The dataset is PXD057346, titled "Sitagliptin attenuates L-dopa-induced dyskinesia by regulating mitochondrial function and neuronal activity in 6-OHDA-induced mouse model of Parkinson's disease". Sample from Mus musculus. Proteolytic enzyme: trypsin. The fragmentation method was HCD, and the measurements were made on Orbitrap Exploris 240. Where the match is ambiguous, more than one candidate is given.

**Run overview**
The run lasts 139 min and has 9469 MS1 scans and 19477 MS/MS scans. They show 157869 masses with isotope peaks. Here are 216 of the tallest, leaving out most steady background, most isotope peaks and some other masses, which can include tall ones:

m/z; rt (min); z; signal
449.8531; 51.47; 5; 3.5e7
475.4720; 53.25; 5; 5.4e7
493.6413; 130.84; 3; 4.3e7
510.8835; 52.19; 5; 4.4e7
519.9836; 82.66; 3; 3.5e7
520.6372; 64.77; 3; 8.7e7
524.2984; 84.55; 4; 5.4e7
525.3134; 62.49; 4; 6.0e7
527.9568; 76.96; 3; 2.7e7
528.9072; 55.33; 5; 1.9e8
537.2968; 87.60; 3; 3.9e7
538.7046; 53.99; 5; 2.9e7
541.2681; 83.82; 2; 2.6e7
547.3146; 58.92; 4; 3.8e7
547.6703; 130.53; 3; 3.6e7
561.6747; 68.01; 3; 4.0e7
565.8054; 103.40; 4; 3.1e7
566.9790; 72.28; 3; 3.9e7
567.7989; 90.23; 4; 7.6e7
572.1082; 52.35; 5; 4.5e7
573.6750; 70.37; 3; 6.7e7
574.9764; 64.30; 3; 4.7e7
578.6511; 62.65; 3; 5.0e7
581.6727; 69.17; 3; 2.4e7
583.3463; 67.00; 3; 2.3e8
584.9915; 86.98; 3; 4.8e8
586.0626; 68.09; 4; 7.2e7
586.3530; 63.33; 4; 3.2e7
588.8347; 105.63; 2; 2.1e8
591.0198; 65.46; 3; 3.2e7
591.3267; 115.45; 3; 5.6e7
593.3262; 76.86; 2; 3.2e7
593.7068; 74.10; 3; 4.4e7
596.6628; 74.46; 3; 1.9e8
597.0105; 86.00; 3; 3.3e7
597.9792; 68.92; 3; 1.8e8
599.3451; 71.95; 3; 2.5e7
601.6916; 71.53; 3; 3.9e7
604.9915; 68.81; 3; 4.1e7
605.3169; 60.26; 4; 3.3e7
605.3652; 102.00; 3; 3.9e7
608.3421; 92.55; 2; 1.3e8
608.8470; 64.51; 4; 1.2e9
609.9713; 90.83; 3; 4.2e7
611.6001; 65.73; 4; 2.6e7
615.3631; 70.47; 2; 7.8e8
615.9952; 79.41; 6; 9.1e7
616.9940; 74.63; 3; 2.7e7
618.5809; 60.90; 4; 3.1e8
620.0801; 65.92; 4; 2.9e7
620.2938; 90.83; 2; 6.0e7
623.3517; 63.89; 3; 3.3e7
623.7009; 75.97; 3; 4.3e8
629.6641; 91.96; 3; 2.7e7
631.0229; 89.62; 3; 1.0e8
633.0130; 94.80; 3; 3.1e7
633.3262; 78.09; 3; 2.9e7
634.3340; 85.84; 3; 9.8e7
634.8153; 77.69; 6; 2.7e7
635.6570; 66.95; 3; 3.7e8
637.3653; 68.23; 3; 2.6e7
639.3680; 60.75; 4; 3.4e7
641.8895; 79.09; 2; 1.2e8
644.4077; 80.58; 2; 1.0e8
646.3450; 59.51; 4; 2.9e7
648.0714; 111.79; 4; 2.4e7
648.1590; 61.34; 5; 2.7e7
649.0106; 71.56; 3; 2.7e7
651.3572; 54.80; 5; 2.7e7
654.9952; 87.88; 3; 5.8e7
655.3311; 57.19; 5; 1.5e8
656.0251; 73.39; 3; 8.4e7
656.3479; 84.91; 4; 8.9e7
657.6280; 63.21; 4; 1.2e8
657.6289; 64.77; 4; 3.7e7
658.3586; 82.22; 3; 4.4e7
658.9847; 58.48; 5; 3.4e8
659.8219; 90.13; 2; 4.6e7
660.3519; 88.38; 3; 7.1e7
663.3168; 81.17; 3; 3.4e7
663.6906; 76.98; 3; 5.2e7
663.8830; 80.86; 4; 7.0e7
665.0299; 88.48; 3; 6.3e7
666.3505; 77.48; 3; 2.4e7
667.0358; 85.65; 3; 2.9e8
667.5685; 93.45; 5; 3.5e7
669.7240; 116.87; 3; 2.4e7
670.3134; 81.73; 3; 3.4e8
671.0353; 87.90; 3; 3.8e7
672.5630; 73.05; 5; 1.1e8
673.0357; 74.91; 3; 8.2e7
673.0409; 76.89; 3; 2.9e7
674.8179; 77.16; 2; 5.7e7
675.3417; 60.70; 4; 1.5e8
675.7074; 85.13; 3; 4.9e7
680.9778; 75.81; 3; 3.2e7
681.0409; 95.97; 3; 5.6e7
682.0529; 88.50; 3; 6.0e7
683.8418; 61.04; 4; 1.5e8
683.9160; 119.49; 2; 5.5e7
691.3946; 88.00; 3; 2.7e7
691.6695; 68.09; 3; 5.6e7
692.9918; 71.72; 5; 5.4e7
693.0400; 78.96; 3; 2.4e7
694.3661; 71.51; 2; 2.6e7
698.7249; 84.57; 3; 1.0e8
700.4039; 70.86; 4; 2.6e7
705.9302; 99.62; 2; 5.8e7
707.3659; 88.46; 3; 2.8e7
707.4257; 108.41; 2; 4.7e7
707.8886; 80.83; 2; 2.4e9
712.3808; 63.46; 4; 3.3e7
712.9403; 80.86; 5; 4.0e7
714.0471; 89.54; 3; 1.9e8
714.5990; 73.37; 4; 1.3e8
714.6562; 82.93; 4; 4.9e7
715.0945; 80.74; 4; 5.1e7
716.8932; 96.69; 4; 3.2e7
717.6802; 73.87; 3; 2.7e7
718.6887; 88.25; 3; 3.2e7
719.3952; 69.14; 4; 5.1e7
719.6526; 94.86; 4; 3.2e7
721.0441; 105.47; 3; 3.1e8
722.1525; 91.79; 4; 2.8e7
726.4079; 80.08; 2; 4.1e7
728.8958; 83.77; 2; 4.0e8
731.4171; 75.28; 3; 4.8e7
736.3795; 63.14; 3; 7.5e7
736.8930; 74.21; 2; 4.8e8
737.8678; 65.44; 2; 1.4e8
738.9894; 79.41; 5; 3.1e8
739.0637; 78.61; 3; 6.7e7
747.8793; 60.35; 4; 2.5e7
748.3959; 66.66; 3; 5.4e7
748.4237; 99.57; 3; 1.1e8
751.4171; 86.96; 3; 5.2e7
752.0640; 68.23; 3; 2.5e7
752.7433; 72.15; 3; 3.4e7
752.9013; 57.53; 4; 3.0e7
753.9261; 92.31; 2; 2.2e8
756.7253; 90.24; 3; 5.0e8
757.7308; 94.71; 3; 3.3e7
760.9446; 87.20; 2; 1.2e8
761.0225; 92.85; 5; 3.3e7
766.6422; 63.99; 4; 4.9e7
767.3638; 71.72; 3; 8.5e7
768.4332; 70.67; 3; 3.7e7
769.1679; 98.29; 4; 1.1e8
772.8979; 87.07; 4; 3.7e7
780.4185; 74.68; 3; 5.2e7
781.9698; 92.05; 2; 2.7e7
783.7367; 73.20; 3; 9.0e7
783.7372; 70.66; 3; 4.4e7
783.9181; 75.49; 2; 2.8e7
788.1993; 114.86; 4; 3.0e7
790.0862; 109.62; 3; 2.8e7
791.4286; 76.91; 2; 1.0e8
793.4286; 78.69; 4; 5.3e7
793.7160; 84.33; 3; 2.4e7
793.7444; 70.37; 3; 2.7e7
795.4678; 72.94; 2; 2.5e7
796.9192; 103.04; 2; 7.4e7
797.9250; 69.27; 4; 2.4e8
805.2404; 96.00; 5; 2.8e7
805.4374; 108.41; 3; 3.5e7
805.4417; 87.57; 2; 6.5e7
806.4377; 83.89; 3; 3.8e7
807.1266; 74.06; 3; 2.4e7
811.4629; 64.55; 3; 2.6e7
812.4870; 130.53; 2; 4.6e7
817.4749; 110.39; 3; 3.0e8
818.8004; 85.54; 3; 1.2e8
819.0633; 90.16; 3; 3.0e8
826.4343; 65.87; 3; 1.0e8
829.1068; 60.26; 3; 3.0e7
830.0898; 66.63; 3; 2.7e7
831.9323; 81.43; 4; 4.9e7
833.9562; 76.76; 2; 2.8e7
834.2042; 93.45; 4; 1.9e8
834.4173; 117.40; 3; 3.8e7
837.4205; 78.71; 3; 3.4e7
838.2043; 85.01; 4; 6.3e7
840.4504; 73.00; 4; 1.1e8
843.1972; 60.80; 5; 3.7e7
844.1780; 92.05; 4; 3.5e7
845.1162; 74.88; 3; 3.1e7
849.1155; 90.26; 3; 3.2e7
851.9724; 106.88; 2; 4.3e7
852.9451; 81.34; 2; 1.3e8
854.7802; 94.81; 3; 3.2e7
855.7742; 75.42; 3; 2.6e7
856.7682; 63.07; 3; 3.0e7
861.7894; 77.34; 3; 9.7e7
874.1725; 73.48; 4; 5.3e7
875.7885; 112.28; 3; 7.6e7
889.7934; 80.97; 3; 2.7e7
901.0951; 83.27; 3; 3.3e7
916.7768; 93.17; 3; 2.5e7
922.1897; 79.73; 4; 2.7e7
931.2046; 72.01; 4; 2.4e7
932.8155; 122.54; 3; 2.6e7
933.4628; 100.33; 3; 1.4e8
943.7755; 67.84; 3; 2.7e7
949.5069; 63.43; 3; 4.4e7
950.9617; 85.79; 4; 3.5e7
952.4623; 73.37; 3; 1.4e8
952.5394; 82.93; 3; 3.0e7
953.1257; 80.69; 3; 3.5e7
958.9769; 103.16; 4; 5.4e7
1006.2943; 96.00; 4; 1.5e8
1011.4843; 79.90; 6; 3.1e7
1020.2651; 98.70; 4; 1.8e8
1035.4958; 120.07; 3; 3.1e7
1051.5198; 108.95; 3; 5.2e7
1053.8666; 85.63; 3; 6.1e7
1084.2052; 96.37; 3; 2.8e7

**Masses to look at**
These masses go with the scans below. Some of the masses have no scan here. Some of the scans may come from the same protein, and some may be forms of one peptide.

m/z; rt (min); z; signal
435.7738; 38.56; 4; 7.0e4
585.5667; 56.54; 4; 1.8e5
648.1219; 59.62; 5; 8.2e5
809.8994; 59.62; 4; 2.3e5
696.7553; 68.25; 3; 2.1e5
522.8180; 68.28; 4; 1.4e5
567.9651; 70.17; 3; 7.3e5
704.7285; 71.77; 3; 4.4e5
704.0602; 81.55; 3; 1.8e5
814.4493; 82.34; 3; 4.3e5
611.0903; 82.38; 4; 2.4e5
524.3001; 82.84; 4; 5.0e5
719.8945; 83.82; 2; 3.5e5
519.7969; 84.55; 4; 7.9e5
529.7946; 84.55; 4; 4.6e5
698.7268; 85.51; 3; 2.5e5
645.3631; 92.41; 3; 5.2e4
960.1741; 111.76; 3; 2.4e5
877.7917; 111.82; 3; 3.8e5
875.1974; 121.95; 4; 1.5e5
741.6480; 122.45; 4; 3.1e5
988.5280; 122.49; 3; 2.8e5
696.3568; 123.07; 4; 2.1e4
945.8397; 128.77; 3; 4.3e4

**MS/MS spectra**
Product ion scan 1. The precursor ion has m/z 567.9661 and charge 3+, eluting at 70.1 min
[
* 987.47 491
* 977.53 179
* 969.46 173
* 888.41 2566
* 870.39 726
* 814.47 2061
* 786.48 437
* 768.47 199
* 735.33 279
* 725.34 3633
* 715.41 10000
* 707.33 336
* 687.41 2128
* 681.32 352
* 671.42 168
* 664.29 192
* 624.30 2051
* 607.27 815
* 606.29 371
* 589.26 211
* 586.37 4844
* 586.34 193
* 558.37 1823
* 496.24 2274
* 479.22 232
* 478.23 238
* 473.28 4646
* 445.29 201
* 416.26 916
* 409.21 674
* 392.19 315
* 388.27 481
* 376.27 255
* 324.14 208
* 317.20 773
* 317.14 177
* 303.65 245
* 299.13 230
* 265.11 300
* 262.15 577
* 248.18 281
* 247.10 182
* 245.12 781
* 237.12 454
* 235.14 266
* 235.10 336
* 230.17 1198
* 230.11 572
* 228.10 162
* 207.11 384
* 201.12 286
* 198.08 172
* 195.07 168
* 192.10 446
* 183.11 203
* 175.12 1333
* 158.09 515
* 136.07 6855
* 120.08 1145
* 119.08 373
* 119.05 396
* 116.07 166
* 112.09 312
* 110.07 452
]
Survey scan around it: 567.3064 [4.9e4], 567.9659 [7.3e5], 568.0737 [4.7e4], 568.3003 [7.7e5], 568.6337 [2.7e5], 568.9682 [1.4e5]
Best match: [+229.1629]-SVGLEVYTQSFSR [firm]
Protein: GPI-anchor transamidase component GPAA1 (Gpaa1, Q9WTK3)
Fragment annotation: 175.12 is y1, 262.15 is y2, 409.21 is y3, 496.24 is y4, 624.30 is y5, 725.34 is y6, 888.41 is y7, 987.47 is y8, 317.20 is b1, 416.26 is b2, 473.28 is b3, 586.37 is b4, 715.41 is b5, 814.47 is b6, 977.53 is b7, 158.09 is y1-NH3, 245.12 is y2-NH3, 392.19 is y3-NH3, 478.23 is y4-H2O, 479.22 is y4-NH3, 606.29 is y5-H2O, 607.27 is y5-NH3, 303.65 is y5-H2O^2+, 707.33 is y6-H2O, 870.39 is y7-H2O, 969.46 is y8-H2O, 388.27 is a2, 445.29 is a3, 558.37 is a4, 687.41 is a5, 786.48 is a6, 207.11 is internal SF-CO, 230.11 is internal TQ, 235.10 is internal SF, 237.12 is internal YT-CO, 247.10 is internal YT-H2O, 265.11 is internal YT, 299.13 is internal TQS-H2O, 317.14 is internal TQS, 112.09 is imm. R-NH3, 120.08 is imm. F, 136.07 is imm. Y, 230.17 is tag ion

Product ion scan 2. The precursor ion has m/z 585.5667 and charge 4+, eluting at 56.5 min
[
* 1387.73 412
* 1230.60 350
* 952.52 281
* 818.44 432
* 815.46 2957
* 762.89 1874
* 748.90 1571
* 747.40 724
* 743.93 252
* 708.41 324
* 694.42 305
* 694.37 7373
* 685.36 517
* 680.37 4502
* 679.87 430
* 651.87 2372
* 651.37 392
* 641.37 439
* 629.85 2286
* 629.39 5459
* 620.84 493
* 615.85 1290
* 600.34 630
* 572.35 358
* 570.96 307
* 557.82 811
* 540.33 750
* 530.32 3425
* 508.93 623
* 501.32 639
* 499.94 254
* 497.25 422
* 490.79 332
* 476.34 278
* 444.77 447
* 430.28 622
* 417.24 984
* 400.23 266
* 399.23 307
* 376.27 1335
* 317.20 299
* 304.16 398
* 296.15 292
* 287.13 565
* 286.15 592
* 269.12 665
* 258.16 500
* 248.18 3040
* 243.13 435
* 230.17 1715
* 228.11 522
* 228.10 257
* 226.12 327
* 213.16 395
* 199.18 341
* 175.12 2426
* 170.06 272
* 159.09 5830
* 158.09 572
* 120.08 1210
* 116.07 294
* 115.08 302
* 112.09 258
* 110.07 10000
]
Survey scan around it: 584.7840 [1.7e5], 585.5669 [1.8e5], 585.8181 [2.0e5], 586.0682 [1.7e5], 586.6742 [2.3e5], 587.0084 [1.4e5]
Best match: unassigned

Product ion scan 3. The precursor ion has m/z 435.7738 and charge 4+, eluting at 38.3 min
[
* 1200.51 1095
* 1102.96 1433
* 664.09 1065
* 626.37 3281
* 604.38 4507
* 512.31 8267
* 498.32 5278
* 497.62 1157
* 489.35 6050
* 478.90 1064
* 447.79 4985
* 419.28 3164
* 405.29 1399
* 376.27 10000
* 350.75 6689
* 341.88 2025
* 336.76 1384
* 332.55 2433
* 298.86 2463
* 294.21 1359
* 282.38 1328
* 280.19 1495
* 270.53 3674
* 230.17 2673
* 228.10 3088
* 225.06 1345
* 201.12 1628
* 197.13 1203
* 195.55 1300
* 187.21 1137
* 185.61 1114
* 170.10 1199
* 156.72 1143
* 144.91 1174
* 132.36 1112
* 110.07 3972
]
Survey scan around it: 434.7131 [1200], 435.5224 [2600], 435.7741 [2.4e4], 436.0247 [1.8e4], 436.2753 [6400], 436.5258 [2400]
Best match: [+229.1629]-K[+229.1629]IHGEIDIK[+229.1629] [firm]
Protein: Synapsin-1 (Syn1, O88935)
Fragment annotation: 376.27 is y1, 489.35 is y2, 604.38 is y3, 294.21 is b1^2+, 350.75 is b2^2+, 419.28 is b3^2+, 447.79 is b4^2+, 298.86 is b4^3+, 512.31 is b5^2+, 341.88 is b5^3+, 626.37 is b7^2+, 110.07 is imm. H, 230.17 is tag ion

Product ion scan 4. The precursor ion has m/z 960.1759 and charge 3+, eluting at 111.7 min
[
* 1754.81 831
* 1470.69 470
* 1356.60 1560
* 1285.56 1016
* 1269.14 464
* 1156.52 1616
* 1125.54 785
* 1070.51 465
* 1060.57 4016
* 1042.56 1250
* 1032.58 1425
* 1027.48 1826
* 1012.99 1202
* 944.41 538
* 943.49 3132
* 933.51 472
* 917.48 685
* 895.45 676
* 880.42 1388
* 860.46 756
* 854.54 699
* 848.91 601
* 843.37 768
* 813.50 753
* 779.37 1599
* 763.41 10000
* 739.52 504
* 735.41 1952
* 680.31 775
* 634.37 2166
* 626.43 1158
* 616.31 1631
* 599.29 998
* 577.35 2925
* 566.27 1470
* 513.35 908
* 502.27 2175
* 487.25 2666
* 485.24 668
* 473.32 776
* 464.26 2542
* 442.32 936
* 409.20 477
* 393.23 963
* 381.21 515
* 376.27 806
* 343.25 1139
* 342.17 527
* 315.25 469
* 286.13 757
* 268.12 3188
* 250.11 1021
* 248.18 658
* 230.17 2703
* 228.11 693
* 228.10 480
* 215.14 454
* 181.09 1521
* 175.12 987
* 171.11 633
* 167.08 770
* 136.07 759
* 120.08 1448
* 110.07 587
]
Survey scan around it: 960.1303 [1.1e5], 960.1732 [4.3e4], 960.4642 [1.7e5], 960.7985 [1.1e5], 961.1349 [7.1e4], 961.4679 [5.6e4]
Best match: [+229.1629]-LVALLDTLDRWIDETPPVDQPSR [good]
Protein: Serine/threonine-protein phosphatase 2A activator (Ptpa, P58389)
Fragment annotation: 175.12 is y1, 487.25 is y4, 895.45 is y8, 1125.54 is y10, 1012.99 is y17^2+, 1070.51 is y18^2+, 343.25 is b1, 442.32 is b2, 513.35 is b3, 626.43 is b4, 739.52 is b5, 854.54 is b6, 342.17 is y3-NH3, 933.51 is b14-NH3^2+, 315.25 is a1, 230.17 is tag ion
Looks chimeric with: [+229.1629]-YAIGEPTVPSTLAEEFTYNPFM[+15.9949]R, 3+, precursor 960.13. Ions: 464.26 is b2, 566.27 is y4, 577.35 is b3, 634.37 is b4, 680.31 is y5, 763.41 is b5, 843.37 is y6, 860.46 is b6, 944.41 is y7, 1060.57 is b8

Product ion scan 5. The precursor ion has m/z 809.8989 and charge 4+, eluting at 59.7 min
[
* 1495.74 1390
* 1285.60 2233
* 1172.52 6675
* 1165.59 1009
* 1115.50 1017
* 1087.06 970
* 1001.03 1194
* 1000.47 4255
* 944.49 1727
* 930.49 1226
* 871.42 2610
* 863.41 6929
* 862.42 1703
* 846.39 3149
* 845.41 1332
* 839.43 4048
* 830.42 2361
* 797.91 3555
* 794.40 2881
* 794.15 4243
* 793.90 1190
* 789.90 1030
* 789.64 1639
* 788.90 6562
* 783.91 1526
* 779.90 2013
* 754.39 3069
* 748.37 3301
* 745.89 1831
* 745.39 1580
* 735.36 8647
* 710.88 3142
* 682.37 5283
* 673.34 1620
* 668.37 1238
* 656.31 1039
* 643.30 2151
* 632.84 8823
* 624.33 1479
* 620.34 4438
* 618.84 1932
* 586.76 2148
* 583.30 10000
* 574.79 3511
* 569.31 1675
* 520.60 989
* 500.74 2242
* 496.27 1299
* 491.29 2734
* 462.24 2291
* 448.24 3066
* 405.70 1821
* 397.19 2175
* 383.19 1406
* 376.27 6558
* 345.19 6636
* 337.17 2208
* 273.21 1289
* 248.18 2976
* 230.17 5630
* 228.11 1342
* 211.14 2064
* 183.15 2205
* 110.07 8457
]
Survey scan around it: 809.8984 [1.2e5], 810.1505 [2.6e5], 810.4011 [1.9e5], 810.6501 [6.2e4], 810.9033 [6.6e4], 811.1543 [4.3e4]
Best match: [+229.1629]-DGRDHIIEVVGSSM[+15.9949]PLIGDHQDEDK[+229.1629] [firm]
Protein: Synapsin-1 (Syn1, O88935)
Fragment annotation: 376.27 is y1, 491.29 is y2, 620.34 is y3, 735.36 is y4, 863.41 is y5, 1000.47 is y6, 500.74 is y6^2+, 1115.50 is y7, 1172.52 is y8, 586.76 is y8^2+, 1285.60 is y9, 643.30 is y9^2+, 1495.74 is y11, 748.37 is y11^2+, 345.19 is b1, 673.34 is b4, 337.17 is b4^2+, 405.70 is b5^2+, 462.24 is b6^2+, 1165.59 is b8, 583.30 is b8^2+, 632.84 is b9^2+, 682.37 is b10^2+, 710.88 is b11^2+, 754.39 is b12^2+, 797.91 is b13^2+, 871.42 is b14^2+, 845.41 is y5-H2O, 846.39 is y5-NH3, 656.31 is b4-NH3, 397.19 is b5-NH3^2+, 574.79 is b8-NH3^2+, 624.33 is b9-NH3^2+, 745.39 is b12-H2O^2+, 788.90 is b13-H2O^2+, 862.42 is b14-H2O^2+, 793.90 is prec-CH4SO^4+, 183.15 is internal PL-CO, 211.14 is internal PL, 496.27 is internal PLIGD, 110.07 is imm. H, 230.17 is tag ion, 745.89 is b12-H2O^2+ M+1, 794.15 is prec-CH4SO^4+ M+1, 794.40 is prec-CH4SO^4+ M+2

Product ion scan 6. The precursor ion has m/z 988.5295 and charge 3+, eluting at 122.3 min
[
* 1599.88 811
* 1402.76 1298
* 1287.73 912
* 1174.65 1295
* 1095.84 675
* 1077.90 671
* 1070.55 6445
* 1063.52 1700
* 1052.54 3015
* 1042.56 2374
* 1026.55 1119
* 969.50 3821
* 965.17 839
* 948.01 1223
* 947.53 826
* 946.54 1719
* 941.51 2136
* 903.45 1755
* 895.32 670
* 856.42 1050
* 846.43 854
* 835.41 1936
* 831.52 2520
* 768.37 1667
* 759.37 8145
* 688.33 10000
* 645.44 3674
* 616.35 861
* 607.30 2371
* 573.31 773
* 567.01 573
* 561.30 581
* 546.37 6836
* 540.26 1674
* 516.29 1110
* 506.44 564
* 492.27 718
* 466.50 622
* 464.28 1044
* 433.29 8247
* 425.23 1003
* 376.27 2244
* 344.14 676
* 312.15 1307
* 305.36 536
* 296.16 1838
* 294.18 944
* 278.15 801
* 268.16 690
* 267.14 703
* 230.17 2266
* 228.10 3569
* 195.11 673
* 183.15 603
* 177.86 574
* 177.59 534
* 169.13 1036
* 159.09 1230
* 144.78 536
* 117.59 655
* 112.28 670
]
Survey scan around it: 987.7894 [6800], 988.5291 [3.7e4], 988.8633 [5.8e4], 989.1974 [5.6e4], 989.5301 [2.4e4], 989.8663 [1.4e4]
Best match: [+229.1629]-TGQGDAPLTPPTPVDLDLDWVLGK[+229.1629] [firm]
Protein: Phosphoribosylformylglycinamidine synthase (Pfas, Q5SUR0)
Fragment annotation: 376.27 is y1, 433.29 is y2, 546.37 is y3, 645.44 is y4, 831.52 is y5, 946.54 is y6, 1174.65 is y8, 1287.73 is y9, 1402.76 is y10, 516.29 is b3, 573.31 is b4, 688.33 is b5, 759.37 is b6, 856.42 is b7, 969.50 is b8, 1070.55 is b9, 1052.54 is b9-H2O, 941.51 is a8, 1042.56 is a9, 195.11 is internal PP, 278.15 is internal TPP-H2O, 296.16 is internal TPP, 312.15 is internal PVD, 344.14 is internal DLD, 425.23 is internal PVDL, 492.27 is internal PPTPV, 540.26 is internal PVDLD, 607.30 is internal PPTPVD, 159.09 is imm. W, 230.17 is tag ion

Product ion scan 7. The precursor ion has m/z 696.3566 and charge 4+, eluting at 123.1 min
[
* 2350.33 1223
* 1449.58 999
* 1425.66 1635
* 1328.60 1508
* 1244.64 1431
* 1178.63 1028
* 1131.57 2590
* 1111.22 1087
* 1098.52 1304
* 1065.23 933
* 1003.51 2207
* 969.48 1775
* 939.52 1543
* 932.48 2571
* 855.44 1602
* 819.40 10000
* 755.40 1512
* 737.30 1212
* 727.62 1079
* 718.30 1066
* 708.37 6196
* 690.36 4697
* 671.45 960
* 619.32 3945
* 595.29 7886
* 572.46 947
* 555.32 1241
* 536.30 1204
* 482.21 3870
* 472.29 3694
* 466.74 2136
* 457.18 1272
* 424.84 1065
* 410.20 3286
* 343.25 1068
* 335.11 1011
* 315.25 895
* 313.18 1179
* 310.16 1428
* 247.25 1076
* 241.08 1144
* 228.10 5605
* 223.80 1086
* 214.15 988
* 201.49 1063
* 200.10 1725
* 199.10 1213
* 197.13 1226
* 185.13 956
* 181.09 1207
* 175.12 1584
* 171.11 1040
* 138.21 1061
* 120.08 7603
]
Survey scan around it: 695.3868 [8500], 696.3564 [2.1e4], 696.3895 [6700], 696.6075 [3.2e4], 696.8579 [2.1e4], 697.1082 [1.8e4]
Best match: [+229.1629]-IEM[+15.9949]AELAQILPTEENFLLC[+57.0215]FR [firm]
Protein: Calretinin (Calb2, Q08331)
Fragment annotation: 175.12 is y1, 482.21 is y3, 595.29 is y4, 708.37 is y5, 855.44 is y6, 969.48 is y7, 1098.52 is y8, 1328.60 is y10, 1425.66 is y11, 343.25 is b1, 472.29 is b2, 619.32 is b3, 690.36 is b4, 819.40 is b5, 932.48 is b6, 1003.51 is b7, 1131.57 is b8, 555.32 is b3-CH4SO, 755.40 is b5-CH4SO, 939.52 is b7-CH4SO, 315.25 is a1, 171.11 is internal PT-CO, 181.09 is internal PT-H2O, 185.13 is internal LA, 199.10 is internal PT, 200.10 is internal AQ, 313.18 is internal LAQ, 457.18 is internal PTEE, 718.30 is internal PTEENF, 120.08 is imm. F

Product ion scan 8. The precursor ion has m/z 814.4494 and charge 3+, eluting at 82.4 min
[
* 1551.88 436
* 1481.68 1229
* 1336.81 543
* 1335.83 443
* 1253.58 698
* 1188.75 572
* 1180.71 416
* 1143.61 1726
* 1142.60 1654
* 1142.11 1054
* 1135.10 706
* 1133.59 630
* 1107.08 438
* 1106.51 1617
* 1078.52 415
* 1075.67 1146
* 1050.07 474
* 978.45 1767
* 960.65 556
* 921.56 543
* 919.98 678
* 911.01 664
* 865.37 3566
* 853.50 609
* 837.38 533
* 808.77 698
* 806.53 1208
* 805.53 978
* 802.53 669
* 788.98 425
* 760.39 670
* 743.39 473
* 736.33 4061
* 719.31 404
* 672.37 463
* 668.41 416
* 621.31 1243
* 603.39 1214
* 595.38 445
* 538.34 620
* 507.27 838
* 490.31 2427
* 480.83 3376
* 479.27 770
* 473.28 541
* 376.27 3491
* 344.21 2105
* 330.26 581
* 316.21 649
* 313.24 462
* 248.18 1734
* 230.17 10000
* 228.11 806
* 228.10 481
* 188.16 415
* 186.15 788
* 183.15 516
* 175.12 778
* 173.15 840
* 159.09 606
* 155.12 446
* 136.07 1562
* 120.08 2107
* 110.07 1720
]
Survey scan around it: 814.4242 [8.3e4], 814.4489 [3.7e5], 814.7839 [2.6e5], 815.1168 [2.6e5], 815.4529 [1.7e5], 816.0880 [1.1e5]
Best match: [+229.1629]-NYNDELQFLDK[+229.1629]INK[+229.1629] [firm]
Protein: RNA-splicing ligase RtcB homolog (Rtcb, Q99LF4)
Fragment annotation: 376.27 is y1, 490.31 is y2, 603.39 is y3, 960.65 is y4, 480.83 is y4^2+, 1075.67 is y5, 538.34 is y5^2+, 1188.75 is y6, 1335.83 is y7, 668.41 is y7^2+, 788.98 is y9^2+, 853.50 is y10^2+, 911.01 is y11^2+, 344.21 is b1, 507.27 is b2, 621.31 is b3, 736.33 is b4, 865.37 is b5, 978.45 is b6, 1106.51 is b7, 1253.58 is b8, 1481.68 is b10, 919.98 is b11^2+, 473.28 is y2-NH3, 719.31 is b4-NH3, 316.21 is a1, 479.27 is a2, 837.38 is a5, 1078.52 is a7, 808.77 is prec-NH3^3+, 120.08 is imm. F, 136.07 is imm. Y, 230.17 is tag ion

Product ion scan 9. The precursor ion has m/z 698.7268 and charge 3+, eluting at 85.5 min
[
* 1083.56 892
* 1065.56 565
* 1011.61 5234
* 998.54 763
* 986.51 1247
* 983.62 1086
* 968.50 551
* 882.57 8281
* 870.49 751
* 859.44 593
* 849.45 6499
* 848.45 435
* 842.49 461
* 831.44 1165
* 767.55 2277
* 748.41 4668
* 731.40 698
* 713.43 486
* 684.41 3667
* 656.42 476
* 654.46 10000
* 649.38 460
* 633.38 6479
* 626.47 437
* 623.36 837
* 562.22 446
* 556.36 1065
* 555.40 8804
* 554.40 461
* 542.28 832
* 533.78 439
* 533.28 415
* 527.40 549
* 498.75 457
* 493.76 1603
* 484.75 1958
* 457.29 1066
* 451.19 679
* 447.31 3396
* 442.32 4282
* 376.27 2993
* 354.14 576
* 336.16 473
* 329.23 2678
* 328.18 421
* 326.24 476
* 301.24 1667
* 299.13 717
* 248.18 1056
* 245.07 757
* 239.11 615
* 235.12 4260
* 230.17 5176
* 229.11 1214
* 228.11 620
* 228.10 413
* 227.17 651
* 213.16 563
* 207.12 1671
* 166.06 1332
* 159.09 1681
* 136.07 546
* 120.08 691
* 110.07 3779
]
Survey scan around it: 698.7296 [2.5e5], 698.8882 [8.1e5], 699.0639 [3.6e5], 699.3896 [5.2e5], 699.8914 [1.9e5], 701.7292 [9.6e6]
Best match: [+229.1629]-VLLVIDEPHTDWAK[+229.1629] [firm]
Protein: Synapsin-1 (Syn1, O88935)
Fragment annotation: 376.27 is y1, 447.31 is y2, 633.38 is y3, 748.41 is y4, 849.45 is y5, 986.51 is y6, 493.76 is y6^2+, 1083.56 is y7, 542.28 is y7^2+, 329.23 is b1, 442.32 is b2, 555.40 is b3, 654.46 is b4, 767.55 is b5, 882.57 is b6, 1011.61 is b7, 623.36 is b9^2+, 731.40 is b11^2+, 831.44 is y5-H2O, 968.50 is y6-H2O, 484.75 is y6-H2O^2+, 1065.56 is y7-H2O, 533.28 is y7-H2O^2+, 301.24 is a1, 527.40 is a3, 626.47 is a4, 983.62 is a7, 207.12 is internal PH-CO, 213.16 is internal LV, 227.17 is internal LL, 229.11 is internal ID, 235.12 is internal PH, 239.11 is internal HT, 245.07 is internal DE, 326.24 is internal LLV, 328.18 is internal VID, 336.16 is internal PHT, 354.14 is internal HTD, 451.19 is internal PHTD, 110.07 is imm. H, 159.09 is imm. W, 230.17 is tag ion, 533.78 is y7-H2O^2+ M+1

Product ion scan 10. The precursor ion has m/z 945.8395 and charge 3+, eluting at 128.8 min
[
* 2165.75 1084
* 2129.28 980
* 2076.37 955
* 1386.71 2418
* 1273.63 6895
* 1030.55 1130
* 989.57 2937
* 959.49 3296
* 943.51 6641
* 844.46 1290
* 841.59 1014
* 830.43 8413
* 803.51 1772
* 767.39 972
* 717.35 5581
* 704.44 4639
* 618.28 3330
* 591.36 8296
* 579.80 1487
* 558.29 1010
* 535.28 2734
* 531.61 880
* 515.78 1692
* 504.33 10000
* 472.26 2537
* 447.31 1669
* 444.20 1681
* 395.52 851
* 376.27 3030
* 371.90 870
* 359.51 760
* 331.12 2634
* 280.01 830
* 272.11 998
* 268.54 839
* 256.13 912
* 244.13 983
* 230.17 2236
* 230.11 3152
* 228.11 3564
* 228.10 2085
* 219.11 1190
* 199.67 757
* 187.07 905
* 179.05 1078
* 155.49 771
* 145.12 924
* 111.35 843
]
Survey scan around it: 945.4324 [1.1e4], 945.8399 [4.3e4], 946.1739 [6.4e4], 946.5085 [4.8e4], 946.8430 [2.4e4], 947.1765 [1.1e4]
Best match: [+229.1629]-LDTFRGVAFVGGFSYADVLGSAK[+229.1629] [good]
Protein: Phosphoribosylformylglycinamidine synthase (Pfas, Q5SUR0)
Fragment annotation: 376.27 is y1, 447.31 is y2, 591.36 is y4, 704.44 is y5, 803.51 is y6, 989.57 is y8, 1386.71 is y11, 959.49 is b16^2+, 230.17 is tag ion
Looks chimeric with: [+229.1629]-ESGDVLLSGADIFAELGEVISGAK[+229.1629], 3+, precursor 945.85. Ions: 504.33 is y3, 618.28 is b4, 717.35 is b5, 830.43 is b6, 943.51 is b7, 1030.55 is b8, 1273.63 is b11

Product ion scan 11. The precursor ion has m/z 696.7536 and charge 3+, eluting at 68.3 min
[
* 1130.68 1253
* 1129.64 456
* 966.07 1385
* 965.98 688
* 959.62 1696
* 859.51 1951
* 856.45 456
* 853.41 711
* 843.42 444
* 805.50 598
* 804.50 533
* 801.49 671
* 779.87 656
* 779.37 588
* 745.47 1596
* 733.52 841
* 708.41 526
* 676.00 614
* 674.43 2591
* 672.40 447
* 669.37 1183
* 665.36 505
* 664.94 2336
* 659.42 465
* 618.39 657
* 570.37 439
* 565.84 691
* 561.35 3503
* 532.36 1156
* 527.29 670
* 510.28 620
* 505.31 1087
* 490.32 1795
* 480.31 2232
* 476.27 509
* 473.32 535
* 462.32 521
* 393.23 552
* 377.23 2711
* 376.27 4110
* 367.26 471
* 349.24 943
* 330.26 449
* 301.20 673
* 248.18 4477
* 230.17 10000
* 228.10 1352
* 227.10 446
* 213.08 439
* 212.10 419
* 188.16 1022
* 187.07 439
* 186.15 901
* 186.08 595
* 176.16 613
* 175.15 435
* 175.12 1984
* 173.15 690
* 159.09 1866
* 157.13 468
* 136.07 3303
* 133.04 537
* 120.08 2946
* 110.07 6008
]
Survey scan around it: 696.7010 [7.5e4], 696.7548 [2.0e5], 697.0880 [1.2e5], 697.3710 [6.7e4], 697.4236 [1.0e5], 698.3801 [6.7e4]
Best match: [+229.1629]-FIALANVGNPEK[+229.1629]K[+229.1629] [firm]
Protein: CWF19-like protein 1 (Cwf19l1, Q8CI33)
Fragment annotation: 376.27 is y1, 733.52 is y2, 367.26 is y2^2+, 959.62 is y4, 480.31 is y4^2+, 1130.68 is y6, 565.84 is y6^2+, 672.40 is y8^2+, 377.23 is b1, 490.32 is b2, 561.35 is b3, 674.43 is b4, 745.47 is b5, 859.51 is b6, 1129.64 is b9, 349.24 is a1, 462.32 is a2, 120.08 is imm. F, 230.17 is tag ion

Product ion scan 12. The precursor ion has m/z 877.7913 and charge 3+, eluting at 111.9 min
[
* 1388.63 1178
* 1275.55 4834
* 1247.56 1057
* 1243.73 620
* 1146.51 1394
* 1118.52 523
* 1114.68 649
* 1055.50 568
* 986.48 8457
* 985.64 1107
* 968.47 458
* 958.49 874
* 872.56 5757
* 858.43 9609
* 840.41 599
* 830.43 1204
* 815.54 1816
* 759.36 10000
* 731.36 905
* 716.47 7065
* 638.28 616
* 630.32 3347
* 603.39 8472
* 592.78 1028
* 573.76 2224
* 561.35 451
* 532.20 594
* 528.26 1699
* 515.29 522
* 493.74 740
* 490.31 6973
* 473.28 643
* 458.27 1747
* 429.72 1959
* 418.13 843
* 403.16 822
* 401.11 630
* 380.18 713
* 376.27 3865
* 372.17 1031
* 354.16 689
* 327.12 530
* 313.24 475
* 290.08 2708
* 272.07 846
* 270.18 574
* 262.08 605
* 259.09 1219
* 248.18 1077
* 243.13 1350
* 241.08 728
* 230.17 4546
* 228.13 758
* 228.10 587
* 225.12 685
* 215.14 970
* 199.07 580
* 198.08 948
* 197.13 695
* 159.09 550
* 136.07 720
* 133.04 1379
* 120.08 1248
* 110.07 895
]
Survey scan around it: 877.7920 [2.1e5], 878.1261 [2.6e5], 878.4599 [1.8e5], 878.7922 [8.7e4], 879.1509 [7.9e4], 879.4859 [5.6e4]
Best match: [+229.1629]-K[+100.0160]GDEVQC[+57.0215]EIEELGVIINK[+229.1629] [good]
Protein: Oxaloacetate tautomerase Fahd2a, mitochondrial (Fahd2a, Q3TC72)
Fragment annotation: 376.27 is y1, 490.31 is y2, 603.39 is y3, 716.47 is y4, 815.54 is y5, 872.56 is y6, 985.64 is y7, 1114.68 is y8, 1243.73 is y9, 458.27 is b1, 515.29 is b2, 630.32 is b3, 759.36 is b4, 380.18 is b4^2+, 858.43 is b5, 429.72 is b5^2+, 986.48 is b6, 493.74 is b6^2+, 1146.51 is b7, 573.76 is b7^2+, 1275.55 is b8, 638.28 is b8^2+, 1388.63 is b9, 473.28 is y2-NH3, 840.41 is b5-H2O, 968.47 is b6-H2O, 731.36 is a4, 830.43 is a5, 958.49 is a6, 1118.52 is a7, 1247.56 is a8, 215.14 is internal EI-CO, 225.12 is internal EI-H2O, 228.13 is internal VQ, 241.08 is internal EE-H2O, 243.13 is internal EI, 259.09 is internal EE, 262.08 is internal C[+57.0215]E-CO, 270.18 is internal LGV, 272.07 is internal C[+57.0215]E-H2O, 290.08 is internal C[+57.0215]E, 354.16 is internal EIE-H2O, 372.17 is internal EIE, 403.16 is internal C[+57.0215]EI, 418.13 is internal QC[+57.0215]E, 532.20 is internal C[+57.0215]EIE, 133.04 is imm. C(cam), 230.17 is tag ion

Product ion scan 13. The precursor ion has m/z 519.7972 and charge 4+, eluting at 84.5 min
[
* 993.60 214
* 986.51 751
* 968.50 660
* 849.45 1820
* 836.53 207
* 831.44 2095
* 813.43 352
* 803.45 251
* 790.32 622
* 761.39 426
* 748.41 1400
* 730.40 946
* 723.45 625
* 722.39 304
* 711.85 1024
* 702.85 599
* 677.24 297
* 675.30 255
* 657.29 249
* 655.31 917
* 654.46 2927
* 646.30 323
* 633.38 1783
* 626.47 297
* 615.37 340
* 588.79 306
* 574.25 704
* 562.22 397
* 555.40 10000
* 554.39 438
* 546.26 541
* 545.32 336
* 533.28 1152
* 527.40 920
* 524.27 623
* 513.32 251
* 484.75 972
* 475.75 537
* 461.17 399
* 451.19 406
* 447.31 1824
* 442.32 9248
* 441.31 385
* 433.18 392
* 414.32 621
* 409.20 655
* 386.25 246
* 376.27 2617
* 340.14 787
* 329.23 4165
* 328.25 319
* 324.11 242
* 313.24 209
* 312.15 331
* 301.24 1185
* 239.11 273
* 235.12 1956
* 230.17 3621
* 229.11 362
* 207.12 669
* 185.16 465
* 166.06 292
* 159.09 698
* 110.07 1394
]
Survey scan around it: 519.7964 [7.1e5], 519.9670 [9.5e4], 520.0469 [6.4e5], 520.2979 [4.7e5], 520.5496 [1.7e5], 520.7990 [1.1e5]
Best match: unassigned

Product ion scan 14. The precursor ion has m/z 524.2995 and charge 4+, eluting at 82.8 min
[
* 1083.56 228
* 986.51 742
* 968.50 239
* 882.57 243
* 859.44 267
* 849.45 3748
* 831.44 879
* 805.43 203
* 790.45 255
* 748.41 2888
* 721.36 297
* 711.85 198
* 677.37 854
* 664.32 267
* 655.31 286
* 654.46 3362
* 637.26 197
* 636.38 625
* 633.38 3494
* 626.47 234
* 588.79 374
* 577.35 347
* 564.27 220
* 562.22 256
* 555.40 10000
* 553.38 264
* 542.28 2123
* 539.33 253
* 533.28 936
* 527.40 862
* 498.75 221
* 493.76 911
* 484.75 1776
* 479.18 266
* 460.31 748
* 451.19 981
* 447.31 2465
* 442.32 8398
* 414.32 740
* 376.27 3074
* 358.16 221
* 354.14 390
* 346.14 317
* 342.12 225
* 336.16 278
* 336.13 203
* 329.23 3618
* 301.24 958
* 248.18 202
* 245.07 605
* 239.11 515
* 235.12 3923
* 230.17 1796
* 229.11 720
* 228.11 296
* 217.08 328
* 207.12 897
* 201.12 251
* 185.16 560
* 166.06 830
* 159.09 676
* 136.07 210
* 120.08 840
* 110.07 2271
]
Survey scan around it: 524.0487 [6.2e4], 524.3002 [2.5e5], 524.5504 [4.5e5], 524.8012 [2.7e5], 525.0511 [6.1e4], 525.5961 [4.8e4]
Same neutral mass as scan 9, at another charge, but 3 min earlier. Shared peaks include that scan's y2, y3, y4, y5, y6, y6^2+, y7 and y7^2+.
Best match: [+229.1629]-VLLVIDEPHTDWAK[+229.1629] [firm]
Protein: Synapsin-1 (Syn1, O88935)
Fragment annotation: 376.27 is y1, 447.31 is y2, 633.38 is y3, 748.41 is y4, 849.45 is y5, 986.51 is y6, 493.76 is y6^2+, 1083.56 is y7, 542.28 is y7^2+, 664.32 is y9^2+, 329.23 is b1, 442.32 is b2, 555.40 is b3, 654.46 is b4, 882.57 is b6, 831.44 is y5-H2O, 968.50 is y6-H2O, 484.75 is y6-H2O^2+, 533.28 is y7-H2O^2+, 655.31 is y9-H2O^2+, 711.85 is y10-H2O^2+, 301.24 is a1, 414.32 is a2, 527.40 is a3, 626.47 is a4, 201.12 is internal ID-CO, 207.12 is internal PH-CO, 217.08 is internal TD, 229.11 is internal ID, 235.12 is internal PH, 239.11 is internal HT, 245.07 is internal DE, 336.13 is internal HTD-H2O, 336.16 is internal PHT, 342.12 is internal DEP, 354.14 is internal HTD, 358.16 is internal IDE, 451.19 is internal PHTD, 479.18 is internal DEPH, 637.26 is internal PHTDW, 110.07 is imm. H, 159.09 is imm. W, 230.17 is tag ion

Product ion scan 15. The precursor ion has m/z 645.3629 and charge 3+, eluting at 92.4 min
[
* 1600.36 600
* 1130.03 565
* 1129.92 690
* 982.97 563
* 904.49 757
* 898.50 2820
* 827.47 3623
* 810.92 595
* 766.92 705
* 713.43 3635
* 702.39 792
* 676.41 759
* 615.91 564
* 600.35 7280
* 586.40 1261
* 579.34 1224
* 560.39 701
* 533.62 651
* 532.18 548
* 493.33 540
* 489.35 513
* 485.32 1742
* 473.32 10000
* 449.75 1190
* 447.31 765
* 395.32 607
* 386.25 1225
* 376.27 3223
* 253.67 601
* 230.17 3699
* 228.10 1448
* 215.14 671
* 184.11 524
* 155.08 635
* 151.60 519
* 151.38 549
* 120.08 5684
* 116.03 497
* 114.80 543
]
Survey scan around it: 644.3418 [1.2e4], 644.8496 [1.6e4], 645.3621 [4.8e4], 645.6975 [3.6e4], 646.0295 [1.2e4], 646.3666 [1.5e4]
Best match: [+229.1629]-GVVDLNAFDSTLPK[+229.1629] [firm]
Protein: Oxaloacetate tautomerase Fahd2a, mitochondrial (Fahd2a, Q3TC72)
Fragment annotation: 376.27 is y1, 473.32 is y2, 586.40 is y3, 386.25 is b2, 485.32 is b3, 600.35 is b4, 713.43 is b5, 827.47 is b6, 898.50 is b7, 215.14 is internal TL, 120.08 is imm. F, 230.17 is tag ion

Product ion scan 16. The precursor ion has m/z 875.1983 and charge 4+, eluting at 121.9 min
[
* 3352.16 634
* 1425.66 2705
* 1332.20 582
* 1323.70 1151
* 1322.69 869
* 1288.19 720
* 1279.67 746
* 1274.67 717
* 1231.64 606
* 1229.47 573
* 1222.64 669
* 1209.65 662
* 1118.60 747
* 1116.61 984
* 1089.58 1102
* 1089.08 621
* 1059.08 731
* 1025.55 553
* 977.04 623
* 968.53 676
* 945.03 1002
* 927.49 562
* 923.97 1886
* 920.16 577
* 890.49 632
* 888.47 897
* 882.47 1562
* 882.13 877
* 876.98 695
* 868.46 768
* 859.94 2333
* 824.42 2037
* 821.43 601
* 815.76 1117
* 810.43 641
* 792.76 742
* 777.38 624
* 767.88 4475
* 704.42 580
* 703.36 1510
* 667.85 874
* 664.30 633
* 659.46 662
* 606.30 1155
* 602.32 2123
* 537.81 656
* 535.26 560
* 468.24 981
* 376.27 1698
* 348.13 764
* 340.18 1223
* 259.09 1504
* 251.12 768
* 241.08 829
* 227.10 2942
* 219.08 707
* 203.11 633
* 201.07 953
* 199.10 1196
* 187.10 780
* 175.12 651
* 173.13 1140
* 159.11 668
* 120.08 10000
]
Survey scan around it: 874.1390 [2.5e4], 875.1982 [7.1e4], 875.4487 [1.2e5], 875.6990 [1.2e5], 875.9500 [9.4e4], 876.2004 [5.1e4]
Best match: [+229.1629]-N[+0.9840]SDGK[+229.1629]IEMAELAQILPTEENFLLC[+57.0215]FR [fair]
Protein: Calretinin (Calb2, Q08331), if the peptide is right
Fragment annotation: 175.12 is y1, 1425.66 is y11, 537.81 is b6^2+, 602.32 is b7^2+, 667.85 is b8^2+, 703.36 is b9^2+, 767.88 is b10^2+, 824.42 is b11^2+, 859.94 is b12^2+, 923.97 is b13^2+, 120.08 is imm. F

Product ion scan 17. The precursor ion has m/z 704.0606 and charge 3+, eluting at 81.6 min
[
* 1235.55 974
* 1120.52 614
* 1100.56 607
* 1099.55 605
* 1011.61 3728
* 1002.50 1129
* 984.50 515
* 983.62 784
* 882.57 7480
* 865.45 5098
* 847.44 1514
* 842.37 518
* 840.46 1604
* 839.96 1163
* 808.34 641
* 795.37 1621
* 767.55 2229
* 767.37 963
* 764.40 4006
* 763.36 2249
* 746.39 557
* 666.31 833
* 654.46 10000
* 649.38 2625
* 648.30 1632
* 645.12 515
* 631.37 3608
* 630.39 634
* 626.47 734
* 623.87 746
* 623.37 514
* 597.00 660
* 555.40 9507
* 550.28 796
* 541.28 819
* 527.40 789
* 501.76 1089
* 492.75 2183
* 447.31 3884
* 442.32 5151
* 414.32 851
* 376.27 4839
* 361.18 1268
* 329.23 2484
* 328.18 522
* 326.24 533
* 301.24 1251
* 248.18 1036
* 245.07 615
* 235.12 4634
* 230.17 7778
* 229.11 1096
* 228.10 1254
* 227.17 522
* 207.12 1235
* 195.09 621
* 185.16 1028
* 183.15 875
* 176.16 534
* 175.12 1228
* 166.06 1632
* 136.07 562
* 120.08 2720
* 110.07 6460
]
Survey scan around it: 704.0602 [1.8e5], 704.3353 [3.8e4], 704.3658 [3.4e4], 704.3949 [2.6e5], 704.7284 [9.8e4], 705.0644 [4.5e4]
Compared with scan 14, this peptide measures about 15.99 Da heavier. The peaks in common include that scan's b1, b2, b3, b4, b6, y1 and y2. Moved by the same mass, divided by the ion's charge: scan 14's y3 to 649.38, y4 to 764.40, y5 to 865.45, y6 to 1002.50, y6^2+ to 501.76.
Best match: [+229.1629]-VLLVIDEPHTDW[+15.9949]AK[+229.1629] [good]
Protein: Synapsin-1 (Syn1, O88935)
Fragment annotation: 376.27 is y1, 447.31 is y2, 649.38 is y3, 764.40 is y4, 865.45 is y5, 1002.50 is y6, 501.76 is y6^2+, 1099.55 is y7, 550.28 is y7^2+, 329.23 is b1, 442.32 is b2, 555.40 is b3, 654.46 is b4, 767.55 is b5, 882.57 is b6, 1011.61 is b7, 623.37 is b9^2+, 631.37 is y3-H2O, 746.39 is y4-H2O, 847.44 is y5-H2O, 984.50 is y6-H2O, 492.75 is y6-H2O^2+, 541.28 is y7-H2O^2+, 301.24 is a1, 414.32 is a2, 527.40 is a3, 626.47 is a4, 983.62 is a7, 207.12 is internal PH-CO, 227.17 is internal LL, 229.11 is internal ID, 235.12 is internal PH, 245.07 is internal DE, 326.24 is internal LLV, 328.18 is internal VID, 110.07 is imm. H, 230.17 is tag ion, 623.87 is b9^2+ M+1, 1100.56 is y7 M+1

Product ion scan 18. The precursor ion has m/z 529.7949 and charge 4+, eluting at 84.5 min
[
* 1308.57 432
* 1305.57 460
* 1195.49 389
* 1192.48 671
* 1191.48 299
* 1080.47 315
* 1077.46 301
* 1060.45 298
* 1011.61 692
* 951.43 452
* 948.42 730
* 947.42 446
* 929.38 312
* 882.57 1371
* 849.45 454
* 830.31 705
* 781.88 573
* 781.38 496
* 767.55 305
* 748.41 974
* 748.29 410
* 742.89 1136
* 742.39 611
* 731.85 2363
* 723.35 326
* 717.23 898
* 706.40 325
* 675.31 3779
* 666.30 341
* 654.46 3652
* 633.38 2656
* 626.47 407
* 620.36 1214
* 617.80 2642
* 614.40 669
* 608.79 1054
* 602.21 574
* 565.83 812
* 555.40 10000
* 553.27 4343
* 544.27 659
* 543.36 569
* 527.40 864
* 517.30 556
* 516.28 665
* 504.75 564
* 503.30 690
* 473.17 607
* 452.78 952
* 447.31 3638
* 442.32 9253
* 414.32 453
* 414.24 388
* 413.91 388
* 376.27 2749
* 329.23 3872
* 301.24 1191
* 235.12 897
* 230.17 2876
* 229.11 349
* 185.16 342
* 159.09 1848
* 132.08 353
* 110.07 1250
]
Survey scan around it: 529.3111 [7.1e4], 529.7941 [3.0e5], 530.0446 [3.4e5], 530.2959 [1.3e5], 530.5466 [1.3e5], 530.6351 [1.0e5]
Best match: unidentified

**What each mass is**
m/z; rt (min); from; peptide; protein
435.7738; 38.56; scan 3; [+229.1629]-K[+229.1629]IHGEIDIK[+229.1629]; Syn1
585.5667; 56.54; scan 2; unlabelled; -
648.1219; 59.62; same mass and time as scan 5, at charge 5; [+229.1629]-DGRDHIIEVVGSSM[+15.9949]PLIGDHQDEDK[+229.1629]; Syn1
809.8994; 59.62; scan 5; [+229.1629]-DGRDHIIEVVGSSM[+15.9949]PLIGDHQDEDK[+229.1629]; Syn1
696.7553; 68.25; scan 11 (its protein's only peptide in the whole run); [+229.1629]-FIALANVGNPEK[+229.1629]K[+229.1629]; Cwf19l1 (rests on one peptide)
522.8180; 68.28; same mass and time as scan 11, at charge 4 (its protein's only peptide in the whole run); [+229.1629]-FIALANVGNPEK[+229.1629]K[+229.1629]; Cwf19l1 (rests on one peptide)
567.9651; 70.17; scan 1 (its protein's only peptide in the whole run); [+229.1629]-SVGLEVYTQSFSR; Gpaa1 (rests on one peptide)
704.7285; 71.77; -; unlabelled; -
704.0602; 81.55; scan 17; [+229.1629]-VLLVIDEPHTDW[+15.9949]AK[+229.1629]; Syn1
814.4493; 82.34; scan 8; [+229.1629]-NYNDELQFLDK[+229.1629]INK[+229.1629]; Rtcb
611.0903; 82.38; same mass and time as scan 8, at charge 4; [+229.1629]-NYNDELQFLDK[+229.1629]INK[+229.1629]; Rtcb
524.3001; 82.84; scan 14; [+229.1629]-VLLVIDEPHTDWAK[+229.1629]; Syn1
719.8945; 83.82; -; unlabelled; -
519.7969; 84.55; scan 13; unlabelled; -
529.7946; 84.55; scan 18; unlabelled; -
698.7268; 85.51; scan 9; [+229.1629]-VLLVIDEPHTDWAK[+229.1629]; Syn1
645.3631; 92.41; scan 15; [+229.1629]-GVVDLNAFDSTLPK[+229.1629]; Fahd2a
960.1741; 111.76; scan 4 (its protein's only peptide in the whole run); [+229.1629]-LVALLDTLDRWIDETPPVDQPSR; Ptpa (rests on one peptide)
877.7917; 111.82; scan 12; [+229.1629]-K[+100.0160]GDEVQC[+57.0215]EIEELGVIINK[+229.1629]; Fahd2a
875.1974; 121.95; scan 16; [+229.1629]-N[+0.9840]SDGK[+229.1629]IEMAELAQILPTEENFLLC[+57.0215]FR (uncertain); Calb2, if the peptide is right
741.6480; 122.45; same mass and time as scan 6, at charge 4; [+229.1629]-TGQGDAPLTPPTPVDLDLDWVLGK[+229.1629]; Pfas
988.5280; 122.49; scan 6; [+229.1629]-TGQGDAPLTPPTPVDLDLDWVLGK[+229.1629]; Pfas
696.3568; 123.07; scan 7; [+229.1629]-IEM[+15.9949]AELAQILPTEENFLLC[+57.0215]FR; Calb2
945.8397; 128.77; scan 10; [+229.1629]-LDTFRGVAFVGGFSYADVLGSAK[+229.1629]; Pfas

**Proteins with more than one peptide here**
- Scans 3, 5, 9, 14 and 17: 3 peptides of Synapsin-1 (Syn1, O88935). These scans cover residues 115-128, 134-142 and 379-403 of its 706 residues.
- Scans 6 and 10: 2 peptides of Phosphoribosylformylglycinamidine synthase (Pfas, Q5SUR0). These scans cover residues 611-634 and 1104-1126 of its 1337 residues.
- Scans 12 and 15: 2 peptides of Oxaloacetate tautomerase Fahd2a, mitochondrial (Fahd2a, Q3TC72). These scans cover residues 51-64 and 294-311 of its 313 residues.